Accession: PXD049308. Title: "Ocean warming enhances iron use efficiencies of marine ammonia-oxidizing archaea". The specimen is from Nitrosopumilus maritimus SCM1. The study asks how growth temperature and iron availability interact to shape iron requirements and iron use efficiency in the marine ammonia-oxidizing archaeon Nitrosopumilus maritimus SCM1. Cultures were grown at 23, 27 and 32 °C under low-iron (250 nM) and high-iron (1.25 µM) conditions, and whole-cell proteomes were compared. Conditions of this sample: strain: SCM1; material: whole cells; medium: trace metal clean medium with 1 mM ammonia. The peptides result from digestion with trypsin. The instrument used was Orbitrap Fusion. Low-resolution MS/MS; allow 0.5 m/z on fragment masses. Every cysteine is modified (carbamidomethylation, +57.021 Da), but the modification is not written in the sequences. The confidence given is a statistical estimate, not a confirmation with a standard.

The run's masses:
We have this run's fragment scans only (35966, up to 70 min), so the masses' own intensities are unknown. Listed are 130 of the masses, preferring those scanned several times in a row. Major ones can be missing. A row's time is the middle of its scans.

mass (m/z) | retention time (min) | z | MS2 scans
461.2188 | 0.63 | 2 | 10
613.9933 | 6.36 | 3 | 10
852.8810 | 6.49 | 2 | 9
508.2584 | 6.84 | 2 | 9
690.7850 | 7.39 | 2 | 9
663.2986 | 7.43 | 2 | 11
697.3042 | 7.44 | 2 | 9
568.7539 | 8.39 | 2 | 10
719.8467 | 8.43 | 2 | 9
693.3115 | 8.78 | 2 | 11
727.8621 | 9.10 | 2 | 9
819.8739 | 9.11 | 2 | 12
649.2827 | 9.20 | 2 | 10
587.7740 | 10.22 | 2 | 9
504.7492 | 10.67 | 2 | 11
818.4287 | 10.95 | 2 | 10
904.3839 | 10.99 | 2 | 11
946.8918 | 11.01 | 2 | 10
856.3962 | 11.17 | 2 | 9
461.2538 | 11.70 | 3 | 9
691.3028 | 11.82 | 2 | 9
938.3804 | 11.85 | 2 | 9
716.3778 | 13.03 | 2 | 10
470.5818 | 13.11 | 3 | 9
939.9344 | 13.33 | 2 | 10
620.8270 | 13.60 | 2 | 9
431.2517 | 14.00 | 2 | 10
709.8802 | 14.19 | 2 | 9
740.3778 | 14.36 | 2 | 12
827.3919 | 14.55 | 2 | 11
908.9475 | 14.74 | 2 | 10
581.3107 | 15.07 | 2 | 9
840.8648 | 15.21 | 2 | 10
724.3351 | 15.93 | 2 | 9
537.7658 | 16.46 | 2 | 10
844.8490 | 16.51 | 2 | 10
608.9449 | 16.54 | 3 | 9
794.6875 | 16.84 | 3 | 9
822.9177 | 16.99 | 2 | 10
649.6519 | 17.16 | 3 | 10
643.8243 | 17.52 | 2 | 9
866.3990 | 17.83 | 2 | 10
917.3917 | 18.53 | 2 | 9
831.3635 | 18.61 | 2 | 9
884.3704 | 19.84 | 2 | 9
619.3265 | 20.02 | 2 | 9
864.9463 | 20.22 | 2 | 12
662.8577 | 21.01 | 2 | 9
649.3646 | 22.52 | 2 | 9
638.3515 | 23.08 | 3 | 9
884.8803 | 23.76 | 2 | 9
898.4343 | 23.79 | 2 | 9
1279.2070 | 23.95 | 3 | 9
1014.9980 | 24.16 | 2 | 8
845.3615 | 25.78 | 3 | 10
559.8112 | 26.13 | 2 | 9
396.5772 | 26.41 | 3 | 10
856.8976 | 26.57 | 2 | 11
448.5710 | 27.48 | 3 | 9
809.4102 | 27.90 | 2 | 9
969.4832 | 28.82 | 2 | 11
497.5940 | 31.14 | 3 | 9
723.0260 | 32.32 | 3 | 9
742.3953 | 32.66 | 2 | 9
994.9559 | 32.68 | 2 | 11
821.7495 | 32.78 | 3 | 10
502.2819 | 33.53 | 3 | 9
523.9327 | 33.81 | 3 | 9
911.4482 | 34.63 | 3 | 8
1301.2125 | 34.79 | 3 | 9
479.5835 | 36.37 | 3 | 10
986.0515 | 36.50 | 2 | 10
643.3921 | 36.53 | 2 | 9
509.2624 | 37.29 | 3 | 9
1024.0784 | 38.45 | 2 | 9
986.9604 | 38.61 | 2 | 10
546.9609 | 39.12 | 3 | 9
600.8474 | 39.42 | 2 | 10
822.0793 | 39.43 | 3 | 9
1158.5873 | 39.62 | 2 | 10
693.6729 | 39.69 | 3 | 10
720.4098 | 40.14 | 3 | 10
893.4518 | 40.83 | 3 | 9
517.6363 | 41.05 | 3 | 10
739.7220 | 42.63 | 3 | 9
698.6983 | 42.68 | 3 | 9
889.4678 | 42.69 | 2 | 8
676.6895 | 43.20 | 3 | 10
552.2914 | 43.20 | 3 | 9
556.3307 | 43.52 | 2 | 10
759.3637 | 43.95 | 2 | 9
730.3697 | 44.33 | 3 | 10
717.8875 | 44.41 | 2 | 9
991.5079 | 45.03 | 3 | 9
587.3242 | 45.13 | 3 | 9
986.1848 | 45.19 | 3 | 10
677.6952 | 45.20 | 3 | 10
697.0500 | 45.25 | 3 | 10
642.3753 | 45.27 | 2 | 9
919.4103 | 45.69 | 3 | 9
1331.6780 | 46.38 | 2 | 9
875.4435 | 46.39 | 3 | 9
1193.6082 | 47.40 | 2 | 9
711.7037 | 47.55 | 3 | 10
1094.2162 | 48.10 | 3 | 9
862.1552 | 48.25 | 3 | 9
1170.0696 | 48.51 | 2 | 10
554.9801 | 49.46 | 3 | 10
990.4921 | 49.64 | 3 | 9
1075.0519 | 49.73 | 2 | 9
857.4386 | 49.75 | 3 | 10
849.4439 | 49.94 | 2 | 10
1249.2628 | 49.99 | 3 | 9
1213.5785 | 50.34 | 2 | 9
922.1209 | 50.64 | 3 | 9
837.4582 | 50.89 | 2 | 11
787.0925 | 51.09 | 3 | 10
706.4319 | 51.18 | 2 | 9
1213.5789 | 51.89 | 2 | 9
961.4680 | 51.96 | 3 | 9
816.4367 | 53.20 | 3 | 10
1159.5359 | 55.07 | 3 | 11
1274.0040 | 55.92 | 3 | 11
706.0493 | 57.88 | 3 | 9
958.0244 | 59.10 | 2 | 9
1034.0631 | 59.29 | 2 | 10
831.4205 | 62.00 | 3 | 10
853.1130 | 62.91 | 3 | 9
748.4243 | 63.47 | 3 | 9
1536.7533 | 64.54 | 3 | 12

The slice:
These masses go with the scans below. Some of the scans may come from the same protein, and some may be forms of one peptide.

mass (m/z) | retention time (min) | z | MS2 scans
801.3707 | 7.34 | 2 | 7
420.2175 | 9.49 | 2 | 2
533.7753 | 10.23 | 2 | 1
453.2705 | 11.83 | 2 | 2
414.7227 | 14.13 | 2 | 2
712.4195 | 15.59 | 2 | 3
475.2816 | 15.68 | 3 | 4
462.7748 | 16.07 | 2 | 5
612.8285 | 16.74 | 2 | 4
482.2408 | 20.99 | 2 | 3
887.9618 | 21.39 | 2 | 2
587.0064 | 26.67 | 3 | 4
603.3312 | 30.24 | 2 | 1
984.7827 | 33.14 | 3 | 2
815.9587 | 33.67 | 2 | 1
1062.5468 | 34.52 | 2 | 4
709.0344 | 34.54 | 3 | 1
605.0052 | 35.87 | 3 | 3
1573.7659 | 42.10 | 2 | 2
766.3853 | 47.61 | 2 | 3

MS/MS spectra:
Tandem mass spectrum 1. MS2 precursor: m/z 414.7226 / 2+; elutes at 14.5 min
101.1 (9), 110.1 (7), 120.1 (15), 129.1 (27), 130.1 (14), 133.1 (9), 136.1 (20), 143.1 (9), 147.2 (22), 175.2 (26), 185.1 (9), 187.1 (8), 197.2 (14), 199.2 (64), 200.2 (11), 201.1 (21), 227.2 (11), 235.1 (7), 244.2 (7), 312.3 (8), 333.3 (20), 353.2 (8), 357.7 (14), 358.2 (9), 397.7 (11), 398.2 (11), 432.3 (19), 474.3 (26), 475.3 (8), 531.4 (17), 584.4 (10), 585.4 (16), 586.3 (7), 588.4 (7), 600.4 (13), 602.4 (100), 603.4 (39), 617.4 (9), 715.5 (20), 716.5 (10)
Top candidate: NPGINWK (0.90)
From: Biofilm-associated protein (Nmar_1399, A9A3N3)
Marked peaks:
* 147.2 = y1
* 333.3 = y2
* 617.4 = y5
* 357.7 = y6^2
* 129.1 = y1-H2O
* 600.4 = y5-NH3

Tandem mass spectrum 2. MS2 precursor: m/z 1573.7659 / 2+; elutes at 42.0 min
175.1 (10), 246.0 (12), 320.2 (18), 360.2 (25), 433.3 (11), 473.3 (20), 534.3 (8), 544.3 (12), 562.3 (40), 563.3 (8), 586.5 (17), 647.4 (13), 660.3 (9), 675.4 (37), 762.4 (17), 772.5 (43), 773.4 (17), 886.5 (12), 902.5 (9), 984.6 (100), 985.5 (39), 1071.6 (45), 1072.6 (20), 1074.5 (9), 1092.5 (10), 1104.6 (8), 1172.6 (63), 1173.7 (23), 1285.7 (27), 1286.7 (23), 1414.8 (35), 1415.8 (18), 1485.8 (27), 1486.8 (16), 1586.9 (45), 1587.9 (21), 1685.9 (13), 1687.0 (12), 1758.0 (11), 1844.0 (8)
Top candidate: GDFLEISGTGDPNSAVTAEITSPDGEIINAR (0.99)
From: Biofilm-associated protein (Nmar_1399, A9A3N3)
Marked peaks:
* 175.1 = y1
* 246.0 = y2
* 360.2 = y3
* 473.3 = y4
* 586.5 = y5
* 772.5 = y7
* 984.6 = y9
* 1071.6 = y10
* 1172.6 = y11
* 1285.7 = y12
* 1414.8 = y13
* 1485.8 = y14
* 1586.9 = y15
* 1685.9 = y16
* 1844.0 = y18
* 320.2 = b3
* 433.3 = b4
* 562.3 = b5
* 675.4 = b6
* 762.4 = b7
* 1092.5 = b11
* 544.3 = b5-H2O
* 902.5 = b9-H2O
* 1074.5 = b11-H2O
* 534.3 = a5
* 647.4 = a6
* 563.3 = b5 iso1
* 773.4 = y7 iso1
* 985.5 = y9 iso1
* 1072.6 = y10 iso1
* 1173.7 = y11 iso1
* 1286.7 = y12 iso1
* 1415.8 = y13 iso1
* 1486.8 = y14 iso1
* 1587.9 = y15 iso1
* 1687.0 = y16 iso1

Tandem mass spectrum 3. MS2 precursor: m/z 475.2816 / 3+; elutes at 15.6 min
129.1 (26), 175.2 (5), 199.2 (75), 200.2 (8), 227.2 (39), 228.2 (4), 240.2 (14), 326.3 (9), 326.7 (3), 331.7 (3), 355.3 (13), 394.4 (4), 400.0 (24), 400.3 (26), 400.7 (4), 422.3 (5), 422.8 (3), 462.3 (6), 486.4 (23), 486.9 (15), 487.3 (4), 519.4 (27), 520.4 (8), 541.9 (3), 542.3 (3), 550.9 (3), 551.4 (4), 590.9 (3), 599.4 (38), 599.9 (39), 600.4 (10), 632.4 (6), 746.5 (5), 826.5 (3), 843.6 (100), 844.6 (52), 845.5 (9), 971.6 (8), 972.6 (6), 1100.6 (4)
Top candidate: IIPEKPNIGSSIR (0.99)
From: Biofilm-associated protein (Nmar_1399, A9A3N3)
Marked peaks:
* 175.2 = y1
* 462.3 = y4
* 519.4 = y5
* 632.4 = y6
* 746.5 = y7
* 843.6 = y8
* 422.3 = y8^2
* 971.6 = y9
* 486.4 = y9^2
* 1100.6 = y10
* 550.9 = y10^2
* 599.4 = y11^2
* 400.3 = y11^3
* 227.2 = b2
* 826.5 = y8-NH3
* 541.9 = y10-H2O^2
* 199.2 = a2
* 520.4 = y5 iso1
* 844.6 = y8 iso1
* 972.6 = y9 iso1

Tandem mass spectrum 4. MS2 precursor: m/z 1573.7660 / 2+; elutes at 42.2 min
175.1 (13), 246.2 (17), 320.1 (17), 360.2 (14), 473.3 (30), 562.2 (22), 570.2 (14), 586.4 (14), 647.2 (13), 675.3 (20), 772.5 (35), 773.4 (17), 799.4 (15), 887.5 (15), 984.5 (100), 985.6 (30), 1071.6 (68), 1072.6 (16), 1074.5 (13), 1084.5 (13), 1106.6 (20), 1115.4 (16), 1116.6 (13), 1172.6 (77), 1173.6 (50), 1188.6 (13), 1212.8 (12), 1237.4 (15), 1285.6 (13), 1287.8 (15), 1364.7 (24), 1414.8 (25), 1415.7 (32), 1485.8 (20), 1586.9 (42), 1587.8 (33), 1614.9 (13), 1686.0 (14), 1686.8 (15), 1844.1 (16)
Same precursor as scan 2 and at about the same time. The peaks in common include that scan's y10, y11, y12, y13, y14, y15, y16 and y18.
Top candidate: GDFLEISGTGDPNSAVTAEITSPDGEIINAR (0.99)
From: Biofilm-associated protein (Nmar_1399, A9A3N3)
Marked peaks:
* 175.1 = y1
* 246.2 = y2
* 360.2 = y3
* 473.3 = y4
* 586.4 = y5
* 772.5 = y7
* 887.5 = y8
* 984.5 = y9
* 1071.6 = y10
* 1172.6 = y11
* 1285.6 = y12
* 1414.8 = y13
* 1485.8 = y14
* 1586.9 = y15
* 1686.0 = y16
* 1844.1 = y18
* 320.1 = b3
* 562.2 = b5
* 675.3 = b6
* 1074.5 = b11-H2O
* 773.4 = y7 iso1
* 985.6 = y9 iso1
* 1072.6 = y10 iso1
* 1173.6 = y11 iso1
* 1587.8 = y15 iso1
* 1686.8 = y16 iso1

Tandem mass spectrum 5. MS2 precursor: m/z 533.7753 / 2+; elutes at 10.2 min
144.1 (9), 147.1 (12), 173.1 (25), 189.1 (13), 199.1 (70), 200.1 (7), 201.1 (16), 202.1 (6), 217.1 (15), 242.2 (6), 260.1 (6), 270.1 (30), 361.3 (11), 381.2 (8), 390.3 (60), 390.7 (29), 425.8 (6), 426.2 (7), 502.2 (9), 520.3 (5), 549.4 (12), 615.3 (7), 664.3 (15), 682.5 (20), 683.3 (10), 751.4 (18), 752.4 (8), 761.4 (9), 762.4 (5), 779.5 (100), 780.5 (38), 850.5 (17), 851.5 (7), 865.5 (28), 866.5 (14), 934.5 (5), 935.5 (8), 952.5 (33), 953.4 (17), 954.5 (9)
Top candidate: DTAPGTYTIK (0.99)
From: Biofilm-associated protein (Nmar_1399, A9A3N3)
Marked peaks:
* 147.1 = y1
* 361.3 = y3
* 682.5 = y6
* 779.5 = y7
* 390.3 = y7^2
* 850.5 = y8
* 425.8 = y8^2
* 217.1 = b2
* 242.2 = y2-H2O
* 664.3 = y6-H2O
* 761.4 = y7-H2O
* 381.2 = y7-H2O^2
* 934.5 = y9-NH3
* 199.1 = b2-H2O
* 270.1 = b3-H2O
* 189.1 = a2
* 683.3 = y6 iso1
* 780.5 = y7 iso1
* 851.5 = y8 iso1

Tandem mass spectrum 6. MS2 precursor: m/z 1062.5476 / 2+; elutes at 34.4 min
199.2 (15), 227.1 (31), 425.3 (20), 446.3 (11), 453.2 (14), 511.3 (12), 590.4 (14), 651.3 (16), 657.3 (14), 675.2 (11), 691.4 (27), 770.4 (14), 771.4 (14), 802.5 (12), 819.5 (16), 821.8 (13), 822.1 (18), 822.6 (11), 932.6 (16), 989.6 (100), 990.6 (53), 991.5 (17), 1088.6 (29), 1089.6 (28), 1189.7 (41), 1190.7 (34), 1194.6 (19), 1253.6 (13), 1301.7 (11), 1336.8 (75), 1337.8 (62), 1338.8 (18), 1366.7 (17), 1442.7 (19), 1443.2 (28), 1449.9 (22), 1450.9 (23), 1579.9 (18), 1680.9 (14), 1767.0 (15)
Top candidate: GTAQSTEIFTVGLQTGSGEIK (0.99)
From: Biofilm-associated protein (Nmar_1399, A9A3N3)
Marked peaks:
* 446.3 = y4
* 590.4 = y6
* 691.4 = y7
* 819.5 = y8
* 932.6 = y9
* 989.6 = y10
* 1088.6 = y11
* 1189.7 = y12
* 1336.8 = y13
* 1449.9 = y14
* 1767.0 = y17
* 675.2 = b7
* 802.5 = y8-NH3
* 657.3 = b7-H2O
* 770.4 = b8-H2O
* 990.6 = y10 iso1
* 1190.7 = y12 iso1
* 1337.8 = y13 iso1
* 1450.9 = y14 iso1

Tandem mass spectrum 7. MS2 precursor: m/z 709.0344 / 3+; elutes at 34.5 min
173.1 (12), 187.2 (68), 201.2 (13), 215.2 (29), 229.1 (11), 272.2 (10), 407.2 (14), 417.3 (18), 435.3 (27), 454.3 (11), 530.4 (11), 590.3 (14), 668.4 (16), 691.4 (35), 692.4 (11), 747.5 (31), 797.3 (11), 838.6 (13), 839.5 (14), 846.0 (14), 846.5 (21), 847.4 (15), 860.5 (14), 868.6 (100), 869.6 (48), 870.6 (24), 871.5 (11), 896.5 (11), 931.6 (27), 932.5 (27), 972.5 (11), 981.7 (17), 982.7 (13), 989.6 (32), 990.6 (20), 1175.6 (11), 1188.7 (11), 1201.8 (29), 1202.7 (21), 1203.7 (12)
Top candidate: GTAQSTEIFTVGLQTGSGEIK via the M+1 peak (0.85) or another sequence or form (0.15)
From: Biofilm-associated protein (Nmar_1399, A9A3N3)
Marked peaks:
* 590.3 = y6
* 691.4 = y7
* 932.5 = y9
* 868.6 = b18^2
* 417.3 = a5
* 989.6 = y10 or b20^2
* 692.4 = y7 iso1

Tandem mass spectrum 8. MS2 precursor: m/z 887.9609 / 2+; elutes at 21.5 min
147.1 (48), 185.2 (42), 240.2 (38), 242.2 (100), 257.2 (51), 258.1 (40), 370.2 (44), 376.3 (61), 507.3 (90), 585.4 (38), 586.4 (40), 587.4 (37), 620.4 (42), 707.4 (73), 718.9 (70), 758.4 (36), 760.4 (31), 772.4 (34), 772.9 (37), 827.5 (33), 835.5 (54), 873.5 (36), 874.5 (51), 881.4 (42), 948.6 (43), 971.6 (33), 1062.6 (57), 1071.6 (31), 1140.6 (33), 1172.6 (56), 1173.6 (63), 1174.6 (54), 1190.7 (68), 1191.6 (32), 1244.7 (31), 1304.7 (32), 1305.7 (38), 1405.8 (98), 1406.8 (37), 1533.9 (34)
Top candidate: LQQSQQNLQSIMTQK (0.99)
From: Prefoldin subunit beta (pfdB, A9A5D3)
Marked peaks:
* 147.1 = y1
* 376.3 = y3
* 507.3 = y4
* 620.4 = y5
* 707.4 = y6
* 835.5 = y7
* 948.6 = y8
* 1062.6 = y9
* 1190.7 = y10
* 1405.8 = y12
* 1533.9 = y13
* 242.2 = b2
* 370.2 = b3
* 585.4 = b5
* 827.5 = b7
* 257.2 = y2-H2O
* 1191.6 = y10 iso1
* 1406.8 = y12 iso1

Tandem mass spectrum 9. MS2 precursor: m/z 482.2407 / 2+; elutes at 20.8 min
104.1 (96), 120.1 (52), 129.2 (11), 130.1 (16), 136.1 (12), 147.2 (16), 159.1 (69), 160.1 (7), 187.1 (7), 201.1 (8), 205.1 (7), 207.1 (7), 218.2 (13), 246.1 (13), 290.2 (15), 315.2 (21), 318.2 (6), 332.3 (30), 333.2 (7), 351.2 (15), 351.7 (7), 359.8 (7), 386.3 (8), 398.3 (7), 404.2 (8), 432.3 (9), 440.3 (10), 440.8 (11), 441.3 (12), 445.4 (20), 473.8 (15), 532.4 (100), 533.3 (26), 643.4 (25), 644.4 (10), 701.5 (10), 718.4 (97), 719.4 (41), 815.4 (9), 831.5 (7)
Top candidate: GGMWSINAK (0.99)
From: Biofilm-associated protein (Nmar_1399, A9A3N3)
Marked peaks:
* 147.2 = y1
* 218.2 = y2
* 332.3 = y3
* 445.4 = y4
* 532.4 = y5
* 718.4 = y6
* 359.8 = y6^2
* 246.1 = b3
* 432.3 = b4
* 129.2 = y1-H2O
* 130.1 = y1-NH3
* 201.1 = y2-NH3
* 315.2 = y3-NH3
* 701.5 = y6-NH3
* 831.5 = y7-H2O
* 404.2 = a4
* 104.1 = imm M
* 159.1 = imm W
* 533.3 = y5 iso1
* 719.4 = y6 iso1

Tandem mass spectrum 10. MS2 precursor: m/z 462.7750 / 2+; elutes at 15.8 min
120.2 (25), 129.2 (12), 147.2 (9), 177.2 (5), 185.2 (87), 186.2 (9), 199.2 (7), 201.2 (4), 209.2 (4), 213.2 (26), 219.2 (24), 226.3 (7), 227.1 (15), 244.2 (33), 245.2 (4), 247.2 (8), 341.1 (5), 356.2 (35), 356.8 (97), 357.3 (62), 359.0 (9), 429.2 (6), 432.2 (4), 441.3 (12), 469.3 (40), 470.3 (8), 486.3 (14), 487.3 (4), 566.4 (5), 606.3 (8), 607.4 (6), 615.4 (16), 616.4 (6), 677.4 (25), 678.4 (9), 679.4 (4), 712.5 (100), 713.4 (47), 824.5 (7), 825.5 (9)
Top candidate: VLPEELPK (0.99)
From: Biofilm-associated protein (Nmar_1399, A9A3N3)
Marked peaks:
* 147.2 = y1
* 244.2 = y2
* 357.3 = y3
* 486.3 = y4
* 615.4 = y5
* 712.5 = y6
* 356.8 = y6^2
* 825.5 = y7
* 213.2 = b2
* 129.2 = y1-H2O
* 226.3 = y2-H2O
* 227.1 = y2-NH3
* 185.2 = a2
* 487.3 = y4 iso1
* 616.4 = y5 iso1
* 713.4 = y6 iso1

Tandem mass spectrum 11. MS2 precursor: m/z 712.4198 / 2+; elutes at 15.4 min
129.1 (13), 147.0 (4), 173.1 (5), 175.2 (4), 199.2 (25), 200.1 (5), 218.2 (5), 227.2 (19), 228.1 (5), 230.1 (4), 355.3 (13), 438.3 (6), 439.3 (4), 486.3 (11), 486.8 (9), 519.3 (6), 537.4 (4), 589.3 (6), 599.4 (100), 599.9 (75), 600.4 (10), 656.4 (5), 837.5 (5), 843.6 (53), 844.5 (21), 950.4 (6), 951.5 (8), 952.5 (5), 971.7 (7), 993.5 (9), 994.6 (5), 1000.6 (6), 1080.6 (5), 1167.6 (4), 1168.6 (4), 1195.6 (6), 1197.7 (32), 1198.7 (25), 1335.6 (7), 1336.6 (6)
Same neutral mass as scan 3, in a different charge state and at about the same time. Shared peaks include scan 3's b2, y1, y5, y8, y9, y9^2 and y11^2.
Top candidate: IIPEKPNIGSSIR (0.90)
From: Biofilm-associated protein (Nmar_1399, A9A3N3)
Marked peaks:
* 175.2 = y1
* 519.3 = y5
* 843.6 = y8
* 971.7 = y9
* 486.3 = y9^2
* 1197.7 = y11
* 599.4 = y11^2
* 227.2 = b2
* 199.2 = a2
* 844.5 = y8 iso1
* 1198.7 = y11 iso1

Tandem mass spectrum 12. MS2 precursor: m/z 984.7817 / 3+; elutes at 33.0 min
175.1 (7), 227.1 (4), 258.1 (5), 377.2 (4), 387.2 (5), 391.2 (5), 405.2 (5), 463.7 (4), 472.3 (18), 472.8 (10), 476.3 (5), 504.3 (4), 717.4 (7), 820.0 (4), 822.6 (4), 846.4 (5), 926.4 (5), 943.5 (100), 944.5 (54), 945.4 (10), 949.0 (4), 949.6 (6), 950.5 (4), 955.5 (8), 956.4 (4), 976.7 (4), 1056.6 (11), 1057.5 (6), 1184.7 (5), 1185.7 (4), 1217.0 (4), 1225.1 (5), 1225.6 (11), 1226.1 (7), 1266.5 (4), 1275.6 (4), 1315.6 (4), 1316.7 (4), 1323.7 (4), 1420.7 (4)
Top candidate: IGSFVTDENGHFMTTMQIPENQNADR (0.90)
From: Biofilm-associated protein (Nmar_1399, A9A3N3)
Marked peaks:
* 175.1 = y1
* 717.4 = y6
* 846.4 = y7
* 943.5 = y8
* 472.3 = y8^2
* 1056.6 = y9
* 1184.7 = y10
* 1315.6 = y11
* 1225.1 = y21^2
* 258.1 = b3
* 405.2 = b4
* 504.3 = b5
* 949.0 = b17^2
* 926.4 = y8-NH3
* 387.2 = b4-H2O
* 377.2 = a4
* 476.3 = a5
* 944.5 = y8 iso1
* 1057.5 = y9 iso1
* 1185.7 = y10 iso1

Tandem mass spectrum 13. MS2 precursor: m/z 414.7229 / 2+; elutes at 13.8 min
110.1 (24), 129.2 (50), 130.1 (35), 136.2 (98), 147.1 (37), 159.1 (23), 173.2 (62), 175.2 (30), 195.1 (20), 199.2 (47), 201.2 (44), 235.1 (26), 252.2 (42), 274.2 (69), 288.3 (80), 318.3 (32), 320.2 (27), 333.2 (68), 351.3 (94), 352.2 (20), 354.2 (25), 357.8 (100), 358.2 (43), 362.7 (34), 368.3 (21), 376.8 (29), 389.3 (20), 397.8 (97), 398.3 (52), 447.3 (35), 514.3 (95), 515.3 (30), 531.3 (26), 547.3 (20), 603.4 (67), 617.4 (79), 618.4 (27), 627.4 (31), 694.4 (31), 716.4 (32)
Same precursor as scan 1. Recurring here: scan 1's y1, y2, y5 and y6^2.
Top candidate: NPGINWK (0.99)
From: Biofilm-associated protein (Nmar_1399, A9A3N3)
Marked peaks:
* 147.1 = y1
* 333.2 = y2
* 447.3 = y3
* 617.4 = y5
* 357.8 = y6^2
* 129.2 = y1-H2O
* 195.1 = b2-NH3
* 354.2 = a4
* 159.1 = imm W
* 618.4 = y5 iso1

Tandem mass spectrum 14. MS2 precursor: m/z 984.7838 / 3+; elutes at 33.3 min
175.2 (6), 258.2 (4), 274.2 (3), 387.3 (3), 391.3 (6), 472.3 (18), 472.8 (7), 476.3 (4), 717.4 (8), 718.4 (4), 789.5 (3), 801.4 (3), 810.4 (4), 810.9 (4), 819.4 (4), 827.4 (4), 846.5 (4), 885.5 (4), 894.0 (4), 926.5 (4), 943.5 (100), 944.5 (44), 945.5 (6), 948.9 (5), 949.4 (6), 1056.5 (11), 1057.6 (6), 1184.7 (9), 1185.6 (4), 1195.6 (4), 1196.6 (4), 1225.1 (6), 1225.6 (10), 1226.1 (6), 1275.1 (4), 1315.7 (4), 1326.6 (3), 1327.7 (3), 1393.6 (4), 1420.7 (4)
The same precursor as scan 12 and at about the same time. The peaks in common include that scan's y6, y7, y8, y8^2, y9, y10, y11 and y21^2.
Top candidate: IGSFVTDENGHFMTTMQIPENQNADR (0.90)
From: Biofilm-associated protein (Nmar_1399, A9A3N3)
Marked peaks:
* 175.2 = y1
* 717.4 = y6
* 846.5 = y7
* 943.5 = y8
* 472.3 = y8^2
* 1056.5 = y9
* 1184.7 = y10
* 1315.7 = y11
* 1225.1 = y21^2
* 258.2 = b3
* 819.4 = b15^2
* 948.9 = b17^2
* 926.5 = y8-NH3
* 387.3 = b4-H2O
* 810.4 = b15-H2O^2
* 476.3 = a5
* 944.5 = y8 iso1
* 1057.6 = y9 iso1
* 1185.6 = y10 iso1

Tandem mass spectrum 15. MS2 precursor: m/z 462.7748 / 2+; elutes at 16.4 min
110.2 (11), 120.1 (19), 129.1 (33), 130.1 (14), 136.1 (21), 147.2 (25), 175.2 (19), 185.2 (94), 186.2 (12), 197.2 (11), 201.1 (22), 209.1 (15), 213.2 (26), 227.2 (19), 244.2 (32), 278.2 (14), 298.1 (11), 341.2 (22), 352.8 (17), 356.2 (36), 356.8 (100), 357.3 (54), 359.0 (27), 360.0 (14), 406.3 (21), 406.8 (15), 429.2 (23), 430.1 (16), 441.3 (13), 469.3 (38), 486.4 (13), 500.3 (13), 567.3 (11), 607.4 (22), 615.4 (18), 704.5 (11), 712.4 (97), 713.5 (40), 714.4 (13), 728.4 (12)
The same precursor as scan 10. Shared peaks include scan 10's b2, y1, y2, y3, y4, y5, y6 and y6^2.
Top candidate: VLPEELPK (0.99)
From: Biofilm-associated protein (Nmar_1399, A9A3N3)
Marked peaks:
* 147.2 = y1
* 244.2 = y2
* 357.3 = y3
* 486.4 = y4
* 615.4 = y5
* 712.4 = y6
* 356.8 = y6^2
* 213.2 = b2
* 129.1 = y1-H2O
* 227.2 = y2-NH3
* 469.3 = y4-NH3
* 185.2 = a2
* 713.5 = y6 iso1

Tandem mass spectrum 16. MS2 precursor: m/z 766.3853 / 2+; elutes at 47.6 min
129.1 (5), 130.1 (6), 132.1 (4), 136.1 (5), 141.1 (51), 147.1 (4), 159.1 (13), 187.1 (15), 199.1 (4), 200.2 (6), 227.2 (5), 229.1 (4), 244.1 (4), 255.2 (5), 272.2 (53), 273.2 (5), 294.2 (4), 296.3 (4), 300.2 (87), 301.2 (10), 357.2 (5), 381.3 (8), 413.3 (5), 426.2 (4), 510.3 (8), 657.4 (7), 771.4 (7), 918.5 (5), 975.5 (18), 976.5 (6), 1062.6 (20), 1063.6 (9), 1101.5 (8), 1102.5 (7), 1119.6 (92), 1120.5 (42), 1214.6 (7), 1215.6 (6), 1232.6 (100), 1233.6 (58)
Top candidate: IWLGSGFNFESFK (0.99)
From: Biofilm-associated protein (Nmar_1399, A9A3N3)
Marked peaks:
* 147.1 = y1
* 294.2 = y2
* 381.3 = y3
* 510.3 = y4
* 657.4 = y5
* 771.4 = y6
* 918.5 = y7
* 975.5 = y8
* 1062.6 = y9
* 1119.6 = y10
* 1232.6 = y11
* 300.2 = b2
* 413.3 = b3
* 129.1 = y1-H2O
* 130.1 = y1-NH3
* 1101.5 = y10-H2O
* 1214.6 = y11-H2O
* 272.2 = a2
* 159.1 = imm W
* 976.5 = y8 iso1
* 1063.6 = y9 iso1
* 1120.5 = y10 iso1
* 1233.6 = y11 iso1

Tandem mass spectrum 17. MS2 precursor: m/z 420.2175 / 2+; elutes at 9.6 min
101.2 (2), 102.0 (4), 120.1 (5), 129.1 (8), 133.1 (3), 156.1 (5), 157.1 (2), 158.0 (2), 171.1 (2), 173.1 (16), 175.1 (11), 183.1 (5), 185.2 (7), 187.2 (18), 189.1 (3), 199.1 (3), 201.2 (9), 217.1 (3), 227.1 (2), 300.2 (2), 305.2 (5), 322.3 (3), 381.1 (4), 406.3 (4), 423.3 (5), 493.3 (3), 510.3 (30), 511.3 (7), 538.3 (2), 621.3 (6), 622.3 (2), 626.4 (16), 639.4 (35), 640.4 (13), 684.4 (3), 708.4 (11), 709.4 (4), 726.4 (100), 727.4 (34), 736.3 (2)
Top candidate: ISESTFR (0.99)
From: Biofilm-associated protein (Nmar_1399, A9A3N3)
Marked peaks:
* 175.1 = y1
* 322.3 = y2
* 423.3 = y3
* 510.3 = y4
* 639.4 = y5
* 726.4 = y6
* 201.2 = b2
* 305.2 = y2-NH3
* 406.3 = y3-NH3
* 493.3 = y4-NH3
* 621.3 = y5-H2O
* 708.4 = y6-H2O
* 183.1 = b2-H2O
* 173.1 = a2
* 120.1 = imm F
* 511.3 = y4 iso1
* 640.4 = y5 iso1
* 727.4 = y6 iso1

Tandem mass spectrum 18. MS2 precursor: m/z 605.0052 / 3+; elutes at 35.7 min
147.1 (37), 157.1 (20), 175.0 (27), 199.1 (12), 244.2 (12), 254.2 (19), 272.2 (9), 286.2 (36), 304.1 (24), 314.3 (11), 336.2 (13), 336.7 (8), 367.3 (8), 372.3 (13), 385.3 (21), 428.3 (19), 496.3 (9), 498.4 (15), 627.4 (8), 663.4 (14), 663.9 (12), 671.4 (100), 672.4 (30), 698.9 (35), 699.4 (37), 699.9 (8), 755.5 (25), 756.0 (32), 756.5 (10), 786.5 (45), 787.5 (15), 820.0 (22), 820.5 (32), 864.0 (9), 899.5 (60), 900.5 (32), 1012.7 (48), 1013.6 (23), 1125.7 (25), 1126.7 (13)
Top candidate: SSEIASLLIIDPSDKPK (0.99)
From: Biofilm-associated protein (Nmar_1399, A9A3N3)
Marked peaks:
* 244.2 = y2
* 372.3 = y3
* 671.4 = y6
* 336.2 = y6^2
* 786.5 = y7
* 899.5 = y8
* 1012.7 = y9
* 1125.7 = y10
* 663.4 = y12^2
* 698.9 = y13^2
* 755.5 = y14^2
* 820.0 = y15^2
* 175.0 = b2
* 304.1 = b3
* 157.1 = b2-H2O
* 286.2 = b3-H2O
* 147.1 = y1 or a2
* 672.4 = y6 iso1
* 787.5 = y7 iso1
* 900.5 = y8 iso1
* 1013.6 = y9 iso1
* 1126.7 = y10 iso1

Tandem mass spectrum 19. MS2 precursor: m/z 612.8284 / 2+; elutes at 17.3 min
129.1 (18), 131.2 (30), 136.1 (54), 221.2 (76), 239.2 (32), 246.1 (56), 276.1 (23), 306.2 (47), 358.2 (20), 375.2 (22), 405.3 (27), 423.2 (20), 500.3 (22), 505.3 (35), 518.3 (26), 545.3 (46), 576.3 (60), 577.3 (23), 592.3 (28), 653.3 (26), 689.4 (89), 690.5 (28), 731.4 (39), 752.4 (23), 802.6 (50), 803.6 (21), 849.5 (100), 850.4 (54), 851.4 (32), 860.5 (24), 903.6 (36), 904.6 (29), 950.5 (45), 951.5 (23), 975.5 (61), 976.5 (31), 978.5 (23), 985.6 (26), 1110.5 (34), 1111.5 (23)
Top candidate: GTYTLIATQEK (0.99)
From: Biofilm-associated protein (Nmar_1399, A9A3N3)
Marked peaks:
* 276.1 = y2
* 505.3 = y4
* 576.3 = y5
* 689.4 = y6
* 802.6 = y7
* 903.6 = y8
* 423.2 = b4
* 129.1 = y1-H2O
* 405.3 = b4-H2O
* 518.3 = b5-H2O
* 131.2 = a2
* 136.1 = imm Y
* 577.3 = y5 iso1
* 690.5 = y6 iso1
* 803.6 = y7 iso1

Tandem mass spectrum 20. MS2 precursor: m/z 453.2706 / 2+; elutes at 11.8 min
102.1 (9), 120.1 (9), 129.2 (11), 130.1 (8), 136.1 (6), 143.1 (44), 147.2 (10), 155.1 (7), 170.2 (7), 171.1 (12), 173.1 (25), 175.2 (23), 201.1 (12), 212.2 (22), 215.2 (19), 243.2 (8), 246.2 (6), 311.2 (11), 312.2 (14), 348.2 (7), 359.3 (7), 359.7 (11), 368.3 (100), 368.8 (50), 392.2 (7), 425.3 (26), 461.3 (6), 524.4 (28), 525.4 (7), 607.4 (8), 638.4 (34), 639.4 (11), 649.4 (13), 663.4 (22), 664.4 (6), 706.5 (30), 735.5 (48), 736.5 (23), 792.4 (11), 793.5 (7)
Top candidate: GIPNVIHR (0.99)
From: Biofilm-associated protein (Nmar_1399, A9A3N3)
Marked peaks:
* 175.2 = y1
* 312.2 = y2
* 425.3 = y3
* 524.4 = y4
* 638.4 = y5
* 735.5 = y6
* 368.3 = y6^2
* 171.1 = b2
* 143.1 = a2
* 525.4 = y4 iso1
* 639.4 = y5 iso1
* 736.5 = y6 iso1

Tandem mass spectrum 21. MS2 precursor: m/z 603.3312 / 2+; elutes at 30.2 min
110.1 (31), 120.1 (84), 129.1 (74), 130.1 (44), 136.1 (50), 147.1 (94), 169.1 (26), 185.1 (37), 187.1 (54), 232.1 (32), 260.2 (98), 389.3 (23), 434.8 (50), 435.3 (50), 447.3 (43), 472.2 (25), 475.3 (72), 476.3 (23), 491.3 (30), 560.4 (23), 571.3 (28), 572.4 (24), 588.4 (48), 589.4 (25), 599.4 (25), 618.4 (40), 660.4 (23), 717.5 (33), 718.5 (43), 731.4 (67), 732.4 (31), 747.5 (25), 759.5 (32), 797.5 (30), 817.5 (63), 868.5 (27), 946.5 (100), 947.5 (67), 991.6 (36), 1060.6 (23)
Top candidate: [Gln->pyro-Glu]-QLLHINDEIK (0.99)
From: Sodium/hydrogen exchanger (Nmar_0581, A9A264)
Marked peaks:
* 147.1 = y1
* 260.2 = y2
* 389.3 = y3
* 618.4 = y5
* 731.4 = y6
* 868.5 = y7
* 434.8 = y7^2
* 491.3 = y8^2
* 475.3 = b4
* 588.4 = b5
* 817.5 = b7
* 946.5 = b8
* 129.1 = y1-H2O
* 571.3 = b5-NH3
* 447.3 = a4
* 560.4 = a5
* 110.1 = imm H
* 476.3 = b4 iso1
* 589.4 = b5 iso1
* 732.4 = y6 iso1
* 947.5 = b8 iso1

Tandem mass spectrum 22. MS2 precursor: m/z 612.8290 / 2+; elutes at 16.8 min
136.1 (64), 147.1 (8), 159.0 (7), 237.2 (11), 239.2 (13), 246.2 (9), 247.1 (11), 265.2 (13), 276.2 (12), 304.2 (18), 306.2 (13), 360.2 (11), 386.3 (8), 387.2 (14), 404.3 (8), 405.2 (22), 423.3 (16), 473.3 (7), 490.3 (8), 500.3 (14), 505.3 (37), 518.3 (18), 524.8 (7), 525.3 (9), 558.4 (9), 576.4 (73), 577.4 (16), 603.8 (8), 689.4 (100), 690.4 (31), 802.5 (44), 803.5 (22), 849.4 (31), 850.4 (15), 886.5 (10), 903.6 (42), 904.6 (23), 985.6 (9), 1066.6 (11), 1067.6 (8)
The same precursor as scan 19. Recurring here: scan 19's b4, y2, y4, y5, y6, y7 and y8.
Top candidate: GTYTLIATQEK (0.99)
From: Biofilm-associated protein (Nmar_1399, A9A3N3)
Marked peaks:
* 147.1 = y1
* 276.2 = y2
* 404.3 = y3
* 505.3 = y4
* 576.4 = y5
* 689.4 = y6
* 802.5 = y7
* 903.6 = y8
* 1066.6 = y9
* 159.0 = b2
* 423.3 = b4
* 386.3 = y3-H2O
* 387.2 = y3-NH3
* 558.4 = y5-H2O
* 886.5 = y8-NH3
* 524.8 = y9-H2O^2
* 304.2 = b3-H2O
* 405.2 = b4-H2O
* 518.3 = b5-H2O
* 603.8 = parent-H2O^2
* 136.1 = imm Y
* 577.4 = y5 iso1
* 690.4 = y6 iso1
* 803.5 = y7 iso1
* 904.6 = y8 iso1
* 1067.6 = y9 iso1

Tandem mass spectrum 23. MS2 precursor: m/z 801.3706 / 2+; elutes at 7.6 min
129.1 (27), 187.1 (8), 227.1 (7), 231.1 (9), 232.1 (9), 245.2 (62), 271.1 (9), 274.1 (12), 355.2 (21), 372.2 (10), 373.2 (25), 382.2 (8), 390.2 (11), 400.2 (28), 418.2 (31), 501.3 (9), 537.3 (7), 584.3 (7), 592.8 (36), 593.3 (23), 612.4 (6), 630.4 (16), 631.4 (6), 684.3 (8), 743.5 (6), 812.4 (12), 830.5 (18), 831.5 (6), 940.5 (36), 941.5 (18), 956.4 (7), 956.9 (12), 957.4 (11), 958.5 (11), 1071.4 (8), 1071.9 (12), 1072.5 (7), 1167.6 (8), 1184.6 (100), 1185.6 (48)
Top candidate: SGSGEPEQSIEQKPE (0.99)
From: Sodium/hydrogen exchanger (Nmar_0581, A9A264)
Marked peaks:
* 245.2 = y2
* 373.2 = y3
* 501.3 = y4
* 630.4 = y5
* 743.5 = y6
* 830.5 = y7
* 958.5 = y8
* 1184.6 = y10
* 592.8 = y10^2
* 418.2 = b5
* 227.1 = y2-H2O
* 355.2 = y3-H2O
* 612.4 = y5-H2O
* 812.4 = y7-H2O
* 940.5 = y8-H2O
* 1167.6 = y10-NH3
* 271.1 = b4-H2O
* 400.2 = b5-H2O
* 390.2 = a5
* 631.4 = y5 iso1
* 1185.6 = y10 iso1

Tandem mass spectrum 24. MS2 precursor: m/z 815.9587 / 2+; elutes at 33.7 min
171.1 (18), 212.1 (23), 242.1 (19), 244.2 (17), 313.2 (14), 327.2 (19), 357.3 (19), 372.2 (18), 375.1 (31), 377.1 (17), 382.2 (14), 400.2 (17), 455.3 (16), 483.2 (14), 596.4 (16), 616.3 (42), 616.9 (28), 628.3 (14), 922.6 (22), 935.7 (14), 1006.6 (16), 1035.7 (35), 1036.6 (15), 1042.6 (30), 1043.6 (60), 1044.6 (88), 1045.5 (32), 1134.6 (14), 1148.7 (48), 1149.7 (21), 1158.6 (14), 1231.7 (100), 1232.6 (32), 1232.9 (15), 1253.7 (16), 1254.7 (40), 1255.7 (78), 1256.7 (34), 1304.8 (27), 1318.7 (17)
Top candidate: TPQGVIIFTTSEPIK (0.90)
From: Biofilm-associated protein (Nmar_1399, A9A3N3)
Marked peaks:
* 357.3 = y3
* 922.6 = y8
* 1035.7 = y9
* 1148.7 = y10
* 1304.8 = y12
* 327.2 = b3
* 483.2 = b5
* 596.4 = b6
* 171.1 = a2
* 455.3 = a5
* 1036.6 = y9 iso1
* 1149.7 = y10 iso1

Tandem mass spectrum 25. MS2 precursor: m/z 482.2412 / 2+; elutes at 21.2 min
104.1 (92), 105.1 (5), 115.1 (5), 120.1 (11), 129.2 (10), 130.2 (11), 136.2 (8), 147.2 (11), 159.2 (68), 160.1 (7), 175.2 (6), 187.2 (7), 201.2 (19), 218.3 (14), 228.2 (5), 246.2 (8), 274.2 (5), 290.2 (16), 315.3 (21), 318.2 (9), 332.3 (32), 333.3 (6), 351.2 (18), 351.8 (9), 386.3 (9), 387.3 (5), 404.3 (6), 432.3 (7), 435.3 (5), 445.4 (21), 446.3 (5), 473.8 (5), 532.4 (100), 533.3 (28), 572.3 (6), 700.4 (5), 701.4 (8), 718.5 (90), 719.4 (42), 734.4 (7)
The same precursor as scan 9 and at about the same time. Shared peaks include scan 9's b3, b4, y1, y2, y3, y4, y5 and y6.
Top candidate: GGMWSINAK (0.99)
From: Biofilm-associated protein (Nmar_1399, A9A3N3)
Marked peaks:
* 147.2 = y1
* 218.3 = y2
* 332.3 = y3
* 445.4 = y4
* 532.4 = y5
* 718.5 = y6
* 115.1 = b2
* 246.2 = b3
* 432.3 = b4
* 129.2 = y1-H2O
* 130.2 = y1-NH3
* 201.2 = y2-NH3
* 315.3 = y3-NH3
* 700.4 = y6-H2O
* 701.4 = y6-NH3
* 228.2 = b3-H2O
* 404.3 = a4
* 104.1 = imm M
* 159.2 = imm W
* 446.3 = y4 iso1
* 533.3 = y5 iso1
* 719.4 = y6 iso1

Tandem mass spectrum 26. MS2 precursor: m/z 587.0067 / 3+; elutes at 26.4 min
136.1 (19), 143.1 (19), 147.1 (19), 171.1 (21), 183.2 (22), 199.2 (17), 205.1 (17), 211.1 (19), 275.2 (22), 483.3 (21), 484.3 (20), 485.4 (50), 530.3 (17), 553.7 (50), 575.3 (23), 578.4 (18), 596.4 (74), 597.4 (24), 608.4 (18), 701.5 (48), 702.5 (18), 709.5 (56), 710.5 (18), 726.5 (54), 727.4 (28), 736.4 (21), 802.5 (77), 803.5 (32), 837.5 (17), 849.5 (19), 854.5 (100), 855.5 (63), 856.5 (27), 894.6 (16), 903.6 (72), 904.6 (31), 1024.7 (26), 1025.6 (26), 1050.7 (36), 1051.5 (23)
Compared with scan 24, the neutral mass is about 128.10 Da heavier. Shared peaks include that scan's b5 and b6. Moved by the same mass: that scan's y3 to 485.4 (y4 here), y8 to 1050.7 (y9 here).
Top candidate: TPQGVIIFTTSEPIKK (0.99)
From: Biofilm-associated protein (Nmar_1399, A9A3N3)
Marked peaks:
* 147.1 = y1
* 275.2 = y2
* 485.4 = y4
* 701.5 = y6
* 802.5 = y7
* 903.6 = y8
* 1050.7 = y9
* 553.7 = y15^3
* 199.2 = b2
* 483.3 = b5
* 596.4 = b6
* 709.5 = b7
* 578.4 = b6-H2O
* 171.1 = a2
* 702.5 = y6 iso1
* 710.5 = b7 iso1
* 803.5 = y7 iso1
* 904.6 = y8 iso1
* 1051.5 = y9 iso1

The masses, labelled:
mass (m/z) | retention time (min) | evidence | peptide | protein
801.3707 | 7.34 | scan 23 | SGSGEPEQSIEQKPE | Sodium/hydrogen exchanger (A9A264)
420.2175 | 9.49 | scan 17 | ISESTFR | Biofilm-associated protein (A9A3N3)
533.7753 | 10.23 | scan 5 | DTAPGTYTIK | Biofilm-associated protein (A9A3N3)
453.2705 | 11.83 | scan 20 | GIPNVIHR | Biofilm-associated protein (A9A3N3)
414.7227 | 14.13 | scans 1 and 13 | NPGINWK | Biofilm-associated protein (A9A3N3)
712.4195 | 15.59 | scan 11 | IIPEKPNIGSSIR | Biofilm-associated protein (A9A3N3)
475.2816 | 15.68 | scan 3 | IIPEKPNIGSSIR | Biofilm-associated protein (A9A3N3)
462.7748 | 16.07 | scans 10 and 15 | VLPEELPK | Biofilm-associated protein (A9A3N3)
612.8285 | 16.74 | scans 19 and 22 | GTYTLIATQEK | Biofilm-associated protein (A9A3N3)
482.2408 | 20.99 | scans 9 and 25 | GGMWSINAK | Biofilm-associated protein (A9A3N3)
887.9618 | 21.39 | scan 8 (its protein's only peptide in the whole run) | LQQSQQNLQSIMTQK | pfdB (rests on one peptide)
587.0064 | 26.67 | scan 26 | TPQGVIIFTTSEPIKK | Biofilm-associated protein (A9A3N3)
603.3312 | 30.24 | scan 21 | [Gln->pyro-Glu]-QLLHINDEIK | Sodium/hydrogen exchanger (A9A264)
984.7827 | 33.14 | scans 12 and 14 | IGSFVTDENGHFMTTMQIPENQNADR | Biofilm-associated protein (A9A3N3)
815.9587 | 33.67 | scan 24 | TPQGVIIFTTSEPIK | Biofilm-associated protein (A9A3N3)
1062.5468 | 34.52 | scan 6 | GTAQSTEIFTVGLQTGSGEIK | Biofilm-associated protein (A9A3N3)
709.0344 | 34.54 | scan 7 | GTAQSTEIFTVGLQTGSGEIK via the M+1 peak | Biofilm-associated protein (A9A3N3)
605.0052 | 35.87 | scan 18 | SSEIASLLIIDPSDKPK | Biofilm-associated protein (A9A3N3)
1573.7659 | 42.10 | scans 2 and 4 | GDFLEISGTGDPNSAVTAEITSPDGEIINAR | Biofilm-associated protein (A9A3N3)
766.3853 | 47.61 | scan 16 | IWLGSGFNFESFK | Biofilm-associated protein (A9A3N3)

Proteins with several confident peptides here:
- Scans 1, 2, 3, 4, 5, 6, 7, 9, 10, 11, 12, 13, 14, 15, 16, 17, 18, 19, 20, 22, 24, 25 and 26: 15 peptides of Biofilm-associated protein (Nmar_1399, A9A3N3). These scans cover residues 67-79, 89-104, 118-124, 138-145, 175-187, 208-233, 270-308, 423-433, 473-489, 524-544, 595-601, 608-616 and 698-707 of its 722 residues.
- Scans 21 and 23: 2 peptides of Sodium/hydrogen exchanger (Nmar_0581, A9A264). These scans cover residues 61-70 and 402-416 of its 416 residues.